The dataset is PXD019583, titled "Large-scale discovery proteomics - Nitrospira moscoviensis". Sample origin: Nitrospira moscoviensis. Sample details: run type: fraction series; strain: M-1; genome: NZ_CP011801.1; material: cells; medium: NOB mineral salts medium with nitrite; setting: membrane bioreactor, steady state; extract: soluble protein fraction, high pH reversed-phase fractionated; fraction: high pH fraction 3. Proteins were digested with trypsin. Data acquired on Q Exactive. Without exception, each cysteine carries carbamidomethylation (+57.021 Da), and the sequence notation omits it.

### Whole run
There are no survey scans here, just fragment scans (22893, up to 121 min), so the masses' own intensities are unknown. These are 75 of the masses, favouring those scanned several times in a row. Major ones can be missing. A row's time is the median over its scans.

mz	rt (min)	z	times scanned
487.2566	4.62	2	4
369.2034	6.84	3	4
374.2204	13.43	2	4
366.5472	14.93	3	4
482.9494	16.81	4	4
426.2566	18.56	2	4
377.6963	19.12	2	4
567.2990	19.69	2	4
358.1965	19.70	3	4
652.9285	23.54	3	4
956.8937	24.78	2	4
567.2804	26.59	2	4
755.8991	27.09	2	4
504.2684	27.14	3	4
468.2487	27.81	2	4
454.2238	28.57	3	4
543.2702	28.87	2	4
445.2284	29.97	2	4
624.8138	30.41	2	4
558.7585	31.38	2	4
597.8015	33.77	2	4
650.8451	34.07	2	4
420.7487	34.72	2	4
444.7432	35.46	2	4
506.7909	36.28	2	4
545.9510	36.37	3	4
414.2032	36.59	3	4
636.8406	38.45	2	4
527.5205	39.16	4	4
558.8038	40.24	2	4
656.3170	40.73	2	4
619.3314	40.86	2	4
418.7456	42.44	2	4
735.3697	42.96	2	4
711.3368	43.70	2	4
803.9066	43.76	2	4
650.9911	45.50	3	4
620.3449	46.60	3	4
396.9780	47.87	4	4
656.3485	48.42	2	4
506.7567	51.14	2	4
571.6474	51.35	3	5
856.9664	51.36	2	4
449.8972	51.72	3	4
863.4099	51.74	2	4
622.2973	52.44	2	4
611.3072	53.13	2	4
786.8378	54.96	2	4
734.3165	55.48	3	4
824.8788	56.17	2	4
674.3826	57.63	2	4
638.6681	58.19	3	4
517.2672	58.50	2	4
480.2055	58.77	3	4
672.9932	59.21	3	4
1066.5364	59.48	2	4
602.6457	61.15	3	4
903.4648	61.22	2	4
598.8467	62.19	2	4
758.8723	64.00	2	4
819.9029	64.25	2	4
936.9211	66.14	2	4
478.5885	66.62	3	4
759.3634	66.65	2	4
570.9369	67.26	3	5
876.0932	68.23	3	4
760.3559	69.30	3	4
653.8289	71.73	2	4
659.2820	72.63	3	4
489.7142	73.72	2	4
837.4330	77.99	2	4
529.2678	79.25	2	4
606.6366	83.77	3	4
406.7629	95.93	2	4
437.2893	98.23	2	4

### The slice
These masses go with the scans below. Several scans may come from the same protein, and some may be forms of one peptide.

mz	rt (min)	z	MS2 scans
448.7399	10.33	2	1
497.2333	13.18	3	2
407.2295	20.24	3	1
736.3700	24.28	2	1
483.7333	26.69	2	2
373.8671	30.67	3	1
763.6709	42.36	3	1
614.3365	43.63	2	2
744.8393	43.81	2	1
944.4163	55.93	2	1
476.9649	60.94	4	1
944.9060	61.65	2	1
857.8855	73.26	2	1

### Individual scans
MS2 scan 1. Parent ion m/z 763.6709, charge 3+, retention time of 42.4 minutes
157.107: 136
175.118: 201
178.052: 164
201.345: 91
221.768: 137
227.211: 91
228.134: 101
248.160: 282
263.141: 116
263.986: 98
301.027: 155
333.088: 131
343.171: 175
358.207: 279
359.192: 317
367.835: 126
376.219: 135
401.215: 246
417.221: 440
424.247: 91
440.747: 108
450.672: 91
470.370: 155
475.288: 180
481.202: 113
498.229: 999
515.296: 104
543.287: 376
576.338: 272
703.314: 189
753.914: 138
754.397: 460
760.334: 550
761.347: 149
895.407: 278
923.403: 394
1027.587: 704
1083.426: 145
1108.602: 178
Annotated peaks:
y2+ 248.160
y3+ 376.219
y4+ 475.288
y5+ 576.338
b3+ 343.171
b5+ 543.287
b6+ 703.314
b7+ 760.334
b8+ 923.403
b9+ 1083.426
y3-H2O+ 358.207
y3-NH3+ 359.192
b5-H2O++ 263.141
a5+ 515.296
a8+ 895.407
CGD internal 333.088
First choice: RADTVCGYCGDGCQLTVQTK
Chance of being right: 99%
Other candidates: none
Probable second peptide in the scan: RPEDGIVLIDQNR [z=2] - y1+ 175.118, y3+ 417.221, b4+ 498.229, y9+ 1027.587, b10+ 1108.602

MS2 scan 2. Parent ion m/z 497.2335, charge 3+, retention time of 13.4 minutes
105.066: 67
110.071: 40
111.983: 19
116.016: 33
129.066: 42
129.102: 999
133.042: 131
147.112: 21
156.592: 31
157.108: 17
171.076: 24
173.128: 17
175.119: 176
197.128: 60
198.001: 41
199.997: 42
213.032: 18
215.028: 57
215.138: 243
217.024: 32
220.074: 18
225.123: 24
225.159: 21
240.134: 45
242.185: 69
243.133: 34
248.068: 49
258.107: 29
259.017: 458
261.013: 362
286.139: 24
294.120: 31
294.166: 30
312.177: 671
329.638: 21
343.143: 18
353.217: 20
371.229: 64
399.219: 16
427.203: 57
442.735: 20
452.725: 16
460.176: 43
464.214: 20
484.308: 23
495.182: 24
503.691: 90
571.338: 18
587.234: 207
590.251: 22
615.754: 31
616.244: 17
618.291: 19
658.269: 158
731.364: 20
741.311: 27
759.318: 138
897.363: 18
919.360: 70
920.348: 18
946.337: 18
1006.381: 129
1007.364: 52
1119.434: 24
Annotated peaks:
y1+ 175.119
y2+ 312.177
y2++ 156.592
y3+ 427.203
y4+ 587.234
y4++ 294.120
y5+ 658.269
y5++ 329.638
y6+ 759.318
y7+ 919.360
y7++ 460.176
y8+ 1006.381
y8++ 503.691
b2+ 242.185
b3+ 371.229
b4+ 484.308
b5+ 571.338
b6+ 731.364
y1-H2O+ 157.108
y2-H2O+ 294.166
y6-H2O+ 741.311
y8-NH3++ 495.182
y10-H2O++ 615.754
y10-NH3++ 616.244
b2-NH3+ 225.159
b3-H2O+ 353.217
EI-CO internal 215.138
SC-CO internal 220.074
EI-H2O internal 225.123
EI internal 243.133
SC internal 248.068
H immonium 110.071
C(cam) immonium 133.042
First choice: LKEISCTACDHR
Chance of being right: 99%
Other candidates: none

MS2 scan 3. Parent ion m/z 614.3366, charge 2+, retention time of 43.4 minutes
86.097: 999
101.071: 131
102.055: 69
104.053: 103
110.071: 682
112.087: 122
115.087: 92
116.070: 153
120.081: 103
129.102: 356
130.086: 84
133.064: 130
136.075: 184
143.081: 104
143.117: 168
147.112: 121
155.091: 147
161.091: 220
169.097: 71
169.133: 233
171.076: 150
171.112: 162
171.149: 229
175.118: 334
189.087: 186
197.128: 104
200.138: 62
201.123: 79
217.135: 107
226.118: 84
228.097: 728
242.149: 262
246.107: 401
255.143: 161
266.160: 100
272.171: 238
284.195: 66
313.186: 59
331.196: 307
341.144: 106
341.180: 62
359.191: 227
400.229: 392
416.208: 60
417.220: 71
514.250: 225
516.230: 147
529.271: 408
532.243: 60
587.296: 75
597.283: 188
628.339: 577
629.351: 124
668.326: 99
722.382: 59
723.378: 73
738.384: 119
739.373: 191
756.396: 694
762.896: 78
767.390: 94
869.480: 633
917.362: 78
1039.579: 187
Annotated peaks:
y1+ 175.118
y2+ 272.171
y4+ 400.229
y5+ 529.271
y6+ 628.339
y7+ 756.396
y8+ 869.480
y10+ 1039.579
b2+ 189.087
b3+ 246.107
b4+ 359.191
y2-NH3+ 255.143
y7-H2O+ 738.384
y7-NH3+ 739.373
b2-H2O+ 171.076
b3-H2O+ 228.097
b4-H2O+ 341.180
a2+ 161.091
a4+ 331.196
GL-CO internal 143.117
AP internal 169.097
GL internal 171.112
GAP internal 226.118
LQ internal 242.149
GLL internal 284.195
L/I immonium 86.097
Q immonium 101.071
E immonium 102.055
R-NH3 immonium 112.087
First choice: STGLLQVEGAPR
Chance of being right: 99%
Other candidates: none

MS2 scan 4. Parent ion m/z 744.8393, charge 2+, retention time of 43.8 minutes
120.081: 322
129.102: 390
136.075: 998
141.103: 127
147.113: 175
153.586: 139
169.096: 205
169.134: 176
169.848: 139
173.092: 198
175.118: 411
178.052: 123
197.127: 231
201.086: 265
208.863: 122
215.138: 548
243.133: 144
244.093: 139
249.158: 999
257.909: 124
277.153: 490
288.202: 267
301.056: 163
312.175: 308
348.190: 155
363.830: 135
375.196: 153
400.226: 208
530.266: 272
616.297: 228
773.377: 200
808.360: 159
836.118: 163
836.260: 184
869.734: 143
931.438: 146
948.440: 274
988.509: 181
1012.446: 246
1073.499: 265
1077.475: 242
Annotated peaks:
y1+ 175.118
y7+ 808.360
y9+ 1012.446
b2+ 277.153
b3+ 348.190
y4-CH4SO+ 400.226
a2+ 249.158
F immonium 120.081
Y immonium 136.075
First choice: YLAEGFQTDM(ox)AAR
Chance of being right: 90%
Other candidates: none

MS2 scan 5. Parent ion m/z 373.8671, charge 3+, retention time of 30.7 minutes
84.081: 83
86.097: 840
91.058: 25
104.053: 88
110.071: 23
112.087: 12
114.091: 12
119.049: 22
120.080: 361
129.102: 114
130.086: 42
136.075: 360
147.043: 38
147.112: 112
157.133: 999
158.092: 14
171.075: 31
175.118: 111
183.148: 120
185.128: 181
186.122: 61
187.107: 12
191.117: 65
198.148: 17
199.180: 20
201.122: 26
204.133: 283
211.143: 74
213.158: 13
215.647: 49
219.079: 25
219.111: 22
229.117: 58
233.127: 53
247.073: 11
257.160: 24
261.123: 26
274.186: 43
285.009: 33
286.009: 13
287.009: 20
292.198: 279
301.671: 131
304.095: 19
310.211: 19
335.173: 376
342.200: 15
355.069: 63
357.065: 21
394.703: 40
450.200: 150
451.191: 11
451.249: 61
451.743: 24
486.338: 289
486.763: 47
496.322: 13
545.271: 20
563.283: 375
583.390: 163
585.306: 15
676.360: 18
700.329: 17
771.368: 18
Annotated peaks:
y1+ 175.118
y2+ 274.186
y3++ 215.647
y5++ 301.671
y7++ 394.703
y8++ 451.249
y9++ 486.763
b2+ 219.111
y1-NH3+ 158.092
y2-NH3+ 257.160
y5-NH3+ 585.306
y6-NH3+ 700.329
y7-NH3+ 771.368
a2+ 191.117
L/I immonium 86.097
R-NH3 immonium 112.087
F immonium 120.080
First choice: FALADGDRVR
Chance of being right: 99%
Other candidates: none

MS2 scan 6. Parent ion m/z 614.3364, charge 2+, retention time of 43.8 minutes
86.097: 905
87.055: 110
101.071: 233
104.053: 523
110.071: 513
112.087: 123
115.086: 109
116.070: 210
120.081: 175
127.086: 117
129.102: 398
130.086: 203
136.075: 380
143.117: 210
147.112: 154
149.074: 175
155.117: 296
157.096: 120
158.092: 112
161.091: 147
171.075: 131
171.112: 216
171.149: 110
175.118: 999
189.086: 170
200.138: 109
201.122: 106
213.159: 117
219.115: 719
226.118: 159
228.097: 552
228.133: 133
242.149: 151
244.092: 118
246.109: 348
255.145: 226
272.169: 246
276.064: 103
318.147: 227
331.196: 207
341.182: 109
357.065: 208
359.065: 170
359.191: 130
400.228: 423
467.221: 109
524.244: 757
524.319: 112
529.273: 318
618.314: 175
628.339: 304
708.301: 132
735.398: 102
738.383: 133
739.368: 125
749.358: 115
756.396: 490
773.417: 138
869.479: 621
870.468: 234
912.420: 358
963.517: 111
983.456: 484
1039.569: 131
The same precursor as scan 3 and at about the same time. Recurring here: that scan's b4+, y1+, y2+, y4+, y5+, y6+, y7+ and y8+.
Annotated peaks:
y1+ 175.118
y2+ 272.169
y4+ 400.228
y5+ 529.273
y6+ 628.339
y7+ 756.396
y8+ 869.479
b2+ 189.086
b3+ 246.109
b4+ 359.191
y1-NH3+ 158.092
y2-NH3+ 255.145
y7-H2O+ 738.383
y7-NH3+ 739.368
b2-H2O+ 171.075
b3-H2O+ 228.097
b4-H2O+ 341.182
a2+ 161.091
a4+ 331.196
GL-CO internal 143.117
GL internal 171.112
QV-CO internal 200.138
GAP internal 226.118
QV internal 228.133
LQ internal 242.149
L/I immonium 86.097
Q immonium 101.071
R-NH3 immonium 112.087
First choice: STGLLQVEGAPR
Chance of being right: 99%
Other candidates: none

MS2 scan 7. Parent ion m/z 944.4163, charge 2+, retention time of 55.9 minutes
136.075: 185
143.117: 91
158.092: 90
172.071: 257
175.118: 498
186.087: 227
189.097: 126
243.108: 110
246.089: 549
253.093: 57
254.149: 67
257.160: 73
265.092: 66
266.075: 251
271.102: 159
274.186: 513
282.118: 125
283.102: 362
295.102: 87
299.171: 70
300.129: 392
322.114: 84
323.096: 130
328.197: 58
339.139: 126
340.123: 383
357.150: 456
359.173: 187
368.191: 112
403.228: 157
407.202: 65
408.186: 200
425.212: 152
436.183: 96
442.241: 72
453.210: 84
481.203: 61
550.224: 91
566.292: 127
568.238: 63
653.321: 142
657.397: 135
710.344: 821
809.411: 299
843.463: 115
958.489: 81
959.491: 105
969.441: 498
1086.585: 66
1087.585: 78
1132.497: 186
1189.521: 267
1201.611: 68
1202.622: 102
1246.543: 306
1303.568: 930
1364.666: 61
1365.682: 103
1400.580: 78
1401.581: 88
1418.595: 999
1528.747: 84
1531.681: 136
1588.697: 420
Annotated peaks:
y1+ 175.118
y2+ 274.186
y3+ 403.228
y4+ 566.292
y5+ 653.321
y6+ 710.344
y7+ 809.411
y8+ 969.441
y9+ 1132.497
y10+ 1189.521
y11+ 1246.543
y12+ 1303.568
y13+ 1418.595
y14+ 1531.681
y15+ 1588.697
b2+ 172.071
b3+ 300.129
b4+ 357.150
y1-NH3+ 158.092
y2-NH3+ 257.160
y13-H2O+ 1400.580
b3-H2O+ 282.118
b3-NH3+ 283.102
b4-H2O+ 339.139
b4-NH3+ 340.123
b5-NH3+ 453.210
b6-NH3+ 568.238
GQ internal 186.087
GQG internal 243.108
QGI internal 299.171
Y immonium 136.075
y13-H2O+ iso1 1401.581
First choice: NGQGIDGGGYCVGSYEVR
Chance of being right: 99%
Other candidates: none

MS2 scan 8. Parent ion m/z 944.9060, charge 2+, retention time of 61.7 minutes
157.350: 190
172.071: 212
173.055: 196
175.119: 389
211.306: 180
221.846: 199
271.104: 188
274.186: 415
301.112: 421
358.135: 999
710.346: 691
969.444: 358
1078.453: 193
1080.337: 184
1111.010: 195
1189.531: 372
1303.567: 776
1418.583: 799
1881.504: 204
Against scan 7, the neutral mass is about 0.98 Da heavier. Recurring here: that scan's y1+, y2+, y6+, y8+, y10+, y12+ and y13+. Shifted by that mass: scan 7's b2+ to 173.055, b3+ to 301.112, b4+ to 358.135.
Annotated peaks:
y1+ 175.119
y2+ 274.186
y6+ 710.346
y8+ 969.444
y10+ 1189.531
y12+ 1303.567
y13+ 1418.583
b2+ 173.055
b3+ 301.112
b4+ 358.135
GGG internal 172.071
First choice: N(deam)GQGIDGGGYCVGSYEVR
Chance of being right: 85%
Other candidates: NGQ(deam)GIDGGGYCVGSYEVR (prob. 5%)

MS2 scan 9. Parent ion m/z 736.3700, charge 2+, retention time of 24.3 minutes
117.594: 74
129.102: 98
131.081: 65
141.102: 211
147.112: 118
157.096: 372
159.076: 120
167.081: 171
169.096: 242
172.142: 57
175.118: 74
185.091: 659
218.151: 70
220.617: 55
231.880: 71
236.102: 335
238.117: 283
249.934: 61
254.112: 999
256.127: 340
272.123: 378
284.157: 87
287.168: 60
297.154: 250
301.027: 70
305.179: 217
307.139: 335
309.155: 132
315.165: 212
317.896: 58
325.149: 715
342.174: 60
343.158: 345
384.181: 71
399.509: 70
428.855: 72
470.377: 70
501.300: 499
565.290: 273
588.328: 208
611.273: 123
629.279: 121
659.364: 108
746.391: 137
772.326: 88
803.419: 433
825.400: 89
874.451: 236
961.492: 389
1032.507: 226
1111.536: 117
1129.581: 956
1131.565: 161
Annotated peaks:
y1+ 147.112
y2+ 218.151
y3+ 305.179
y5+ 501.300
y6+ 588.328
y7+ 659.364
y8+ 746.391
y9+ 803.419
y10+ 874.451
y11+ 961.492
y12+ 1032.507
y13+ 1129.581
y13++ 565.290
b2+ 185.091
b3+ 272.123
b4+ 343.158
y1-H2O+ 129.102
y3-H2O+ 287.168
b2-H2O+ 167.081
b3-H2O+ 254.112
b4-H2O+ 325.149
a2+ 157.096
a4+ 315.165
SA-CO internal 131.081
AP-CO internal 141.102
SA internal 159.076
AP internal 169.096
PSA-H2O internal 238.117
PSA internal 256.127
SPV internal 284.157
First choice: SPSAPASAGSASPVSAK
Chance of being right: 99%
Other candidates: none

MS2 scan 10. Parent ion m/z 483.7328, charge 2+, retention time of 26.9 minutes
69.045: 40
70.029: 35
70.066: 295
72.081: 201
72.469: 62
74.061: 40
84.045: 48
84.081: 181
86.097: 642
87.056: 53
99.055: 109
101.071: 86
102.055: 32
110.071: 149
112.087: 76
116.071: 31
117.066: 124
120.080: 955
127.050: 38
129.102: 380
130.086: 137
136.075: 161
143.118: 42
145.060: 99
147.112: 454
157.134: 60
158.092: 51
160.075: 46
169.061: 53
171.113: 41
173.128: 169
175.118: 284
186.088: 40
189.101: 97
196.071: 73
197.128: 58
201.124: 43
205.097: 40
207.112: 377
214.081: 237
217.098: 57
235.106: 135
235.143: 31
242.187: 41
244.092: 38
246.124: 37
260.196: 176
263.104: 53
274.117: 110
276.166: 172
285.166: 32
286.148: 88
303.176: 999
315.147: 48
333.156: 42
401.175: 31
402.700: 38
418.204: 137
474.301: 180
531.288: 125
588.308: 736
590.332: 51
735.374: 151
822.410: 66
Annotated peaks:
y1+ 175.118
y2+ 303.176
y3+ 418.204
y4+ 531.288
y5+ 588.308
y6+ 735.374
y7+ 822.410
b2+ 145.060
y1-NH3+ 158.092
y2-H2O+ 285.166
y2-NH3+ 286.148
y3-NH3+ 401.175
y7-H2O++ 402.700
b2-H2O+ 127.050
b3-H2O+ 214.081
a2+ 117.066
GI-CO internal 143.118
GI internal 171.113
FG internal 205.097
SF-CO internal 207.112
SF-H2O internal 217.098
SF internal 235.106
DQ internal 244.092
Q-NH3 immonium 84.045
L/I immonium 86.097
Q immonium 101.071
R-NH3 immonium 112.087
F immonium 120.080
First choice: GSSFGIDQR
Chance of being right: 99%
Other candidates: none

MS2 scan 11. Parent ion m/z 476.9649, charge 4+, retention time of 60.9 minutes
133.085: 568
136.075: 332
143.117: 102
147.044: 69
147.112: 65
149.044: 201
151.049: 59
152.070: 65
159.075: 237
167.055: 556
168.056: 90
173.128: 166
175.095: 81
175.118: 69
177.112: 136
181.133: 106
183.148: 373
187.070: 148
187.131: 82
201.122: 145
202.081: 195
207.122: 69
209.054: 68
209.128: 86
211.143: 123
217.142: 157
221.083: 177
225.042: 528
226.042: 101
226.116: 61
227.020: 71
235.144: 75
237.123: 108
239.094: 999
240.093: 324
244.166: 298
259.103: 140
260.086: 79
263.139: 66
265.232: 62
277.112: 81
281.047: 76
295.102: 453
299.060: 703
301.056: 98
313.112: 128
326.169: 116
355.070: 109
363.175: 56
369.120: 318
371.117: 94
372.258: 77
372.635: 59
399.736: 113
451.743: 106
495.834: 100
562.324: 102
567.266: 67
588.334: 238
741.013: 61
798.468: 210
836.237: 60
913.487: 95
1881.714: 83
Annotated peaks: no assignments
First choice: no peptide assigned

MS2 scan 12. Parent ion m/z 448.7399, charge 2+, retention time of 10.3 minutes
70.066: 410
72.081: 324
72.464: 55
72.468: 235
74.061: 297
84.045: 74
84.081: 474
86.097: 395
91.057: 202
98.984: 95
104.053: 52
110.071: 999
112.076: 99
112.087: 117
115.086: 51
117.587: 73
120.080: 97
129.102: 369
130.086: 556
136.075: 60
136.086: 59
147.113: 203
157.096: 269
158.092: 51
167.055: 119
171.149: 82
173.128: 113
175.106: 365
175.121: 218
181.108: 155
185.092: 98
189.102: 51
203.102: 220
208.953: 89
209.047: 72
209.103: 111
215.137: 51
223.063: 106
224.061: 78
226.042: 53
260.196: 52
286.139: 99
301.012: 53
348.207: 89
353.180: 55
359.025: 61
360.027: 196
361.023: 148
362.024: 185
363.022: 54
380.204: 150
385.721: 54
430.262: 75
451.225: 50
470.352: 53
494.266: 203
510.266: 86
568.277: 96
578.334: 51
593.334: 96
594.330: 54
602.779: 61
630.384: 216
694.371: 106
Annotated peaks:
y1+ 147.113
y2+ 260.196
y4+ 494.266
y5+ 593.334
y6+ 694.371
b2+ 203.102
y1-H2O+ 129.102
y1-NH3+ 130.086
y4-CH4SO+ 430.262
y6-CH4SO+ 630.384
b2-H2O+ 185.092
b3-H2O+ 286.139
a1+ 74.061
a2+ 175.106
V immonium 72.081
K-NH3 immonium 84.081
L/I immonium 86.097
M immonium 104.053
First choice: TTTVSM(ox)IK
Chance of being right: 99%
Other candidates: none

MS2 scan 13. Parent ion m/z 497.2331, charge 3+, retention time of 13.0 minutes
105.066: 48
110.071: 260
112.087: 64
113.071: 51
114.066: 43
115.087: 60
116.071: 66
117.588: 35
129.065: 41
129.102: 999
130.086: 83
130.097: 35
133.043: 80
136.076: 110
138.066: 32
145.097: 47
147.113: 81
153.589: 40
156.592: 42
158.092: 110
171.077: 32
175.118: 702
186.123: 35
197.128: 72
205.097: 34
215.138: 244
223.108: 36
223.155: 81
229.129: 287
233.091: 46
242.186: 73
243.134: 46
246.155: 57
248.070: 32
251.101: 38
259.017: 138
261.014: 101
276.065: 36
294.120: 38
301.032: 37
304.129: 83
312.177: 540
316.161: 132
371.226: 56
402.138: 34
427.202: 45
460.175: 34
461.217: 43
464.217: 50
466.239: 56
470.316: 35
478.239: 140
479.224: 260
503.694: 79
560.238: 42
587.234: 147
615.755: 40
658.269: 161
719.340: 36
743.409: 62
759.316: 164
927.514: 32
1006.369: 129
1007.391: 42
Same precursor as scan 2 and at about the same time. The peaks in common include scan 2's y3+, y4+, y4++, y5+, y6+, y7++, y8+ and y8++.
Annotated peaks:
y1+ 175.118
y2+ 312.177
y2++ 156.592
y3+ 427.202
y4+ 587.234
y4++ 294.120
y5+ 658.269
y6+ 759.316
y7++ 460.175
y8+ 1006.369
y8++ 503.694
y9++ 560.238
b2+ 242.186
b3+ 371.226
y1-NH3+ 158.092
y3-H2O++ 205.097
y10-H2O++ 615.755
H immonium 110.071
R-NH3 immonium 112.087
C(cam) immonium 133.043
First choice: LKEISCTACDHR
Chance of being right: 98%
Other candidates: none

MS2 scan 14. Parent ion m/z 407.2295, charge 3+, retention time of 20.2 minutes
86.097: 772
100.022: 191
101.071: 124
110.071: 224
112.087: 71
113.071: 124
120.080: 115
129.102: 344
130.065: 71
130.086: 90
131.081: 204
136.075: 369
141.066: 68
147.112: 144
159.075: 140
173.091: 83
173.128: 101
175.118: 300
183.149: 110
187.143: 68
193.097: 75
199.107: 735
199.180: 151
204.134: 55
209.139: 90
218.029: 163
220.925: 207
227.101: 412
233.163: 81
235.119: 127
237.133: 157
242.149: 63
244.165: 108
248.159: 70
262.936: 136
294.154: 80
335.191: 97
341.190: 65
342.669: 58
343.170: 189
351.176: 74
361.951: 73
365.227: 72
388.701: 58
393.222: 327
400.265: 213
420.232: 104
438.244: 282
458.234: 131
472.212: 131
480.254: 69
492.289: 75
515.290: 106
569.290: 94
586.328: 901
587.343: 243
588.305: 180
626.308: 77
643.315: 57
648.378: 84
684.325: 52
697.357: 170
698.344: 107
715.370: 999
Annotated peaks:
y1+ 147.112
y2+ 204.134
y3+ 341.190
y4+ 438.244
y6+ 648.378
b2+ 159.075
y1-H2O+ 129.102
y1-NH3+ 130.086
y4-H2O+ 420.232
b2-H2O+ 141.066
a2+ 131.081
L/I immonium 86.097
Q immonium 101.071
H immonium 110.071
First choice: GTATLQPIPHGK
Chance of being right: 99%
Other candidates: none
Probable second peptide in the scan: HVGVVTGYASTK [z=3] - b2+ 237.133, y2+ 248.159, b3+ 294.154, y3+ 335.191, b4+ 393.222, b5+ 492.289, y5+ 569.290, y6+ 626.308

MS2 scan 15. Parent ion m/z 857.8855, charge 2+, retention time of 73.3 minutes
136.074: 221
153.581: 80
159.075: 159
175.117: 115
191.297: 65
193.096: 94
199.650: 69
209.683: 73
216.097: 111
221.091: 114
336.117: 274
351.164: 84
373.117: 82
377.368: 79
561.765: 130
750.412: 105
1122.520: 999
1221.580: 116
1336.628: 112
Annotated peaks:
y1+ 175.117
y6+ 750.412
y9+ 1122.520
y9++ 561.765
y10+ 1221.580
y11+ 1336.628
b2+ 159.075
b3+ 216.097
GY-CO internal 193.096
GY internal 221.091
GYD internal 336.117
PCD internal 373.117
Y immonium 136.074
First choice: SAGYDVPCDVEALYR
Chance of being right: 99%
Other candidates: none

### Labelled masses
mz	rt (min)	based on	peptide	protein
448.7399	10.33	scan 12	TTTVSM(ox)IK	nuoG
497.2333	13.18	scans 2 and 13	LKEISCTACDHR	Uncharacterized protein (A0A0K2G937)
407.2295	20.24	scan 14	GTATLQPIPHGK	TonB C-terminal domain-containing protein (A0A0K2GJ92)
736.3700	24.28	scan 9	SPSAPASAGSASPVSAK	TonB C-terminal domain-containing protein (A0A0K2GJ92)
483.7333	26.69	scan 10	GSSFGIDQR	Uncharacterized protein (A0A0K2G937)
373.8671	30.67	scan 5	FALADGDRVR	nuoG
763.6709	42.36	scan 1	RADTVCGYCGDGCQLTVQTK	nuoG
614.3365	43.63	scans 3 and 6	STGLLQVEGAPR	nuoG
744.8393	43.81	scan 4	YLAEGFQTDM(ox)AAR	nuoG
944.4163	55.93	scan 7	NGQGIDGGGYCVGSYEVR	Putative 2Fe-2S ferredoxin (A0A0K2GJR2)
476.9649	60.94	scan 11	unlabelled	-
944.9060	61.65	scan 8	N(deam)GQGIDGGGYCVGSYEVR	Putative 2Fe-2S ferredoxin (A0A0K2GJR2)
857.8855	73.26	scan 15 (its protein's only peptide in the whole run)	SAGYDVPCDVEALYR	dTTP/UTP pyrophosphatase (A0A0K2GI87) (rests on one peptide)

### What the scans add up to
- Scans 1, 3, 4, 5, 6 and 12: 5 peptides of NADH-quinone oxidoreductase (nuoG, A0A0K2G7Z6). These scans cover residues 222-241, 751-763, 795-806, 817-826 and 878-885 of its 887 residues.
- Scans 2, 10 and 13: 2 peptides of Uncharacterized protein (NITMOv2_0686, A0A0K2G937). These scans cover residues 42-50 and 89-100 of its 138 residues.
- Scans 9 and 14: 2 peptides of TonB C-terminal domain-containing protein (NITMOv2_4545, A0A0K2GJ92). These scans cover residues 34-50 and 115-126 of its 337 residues.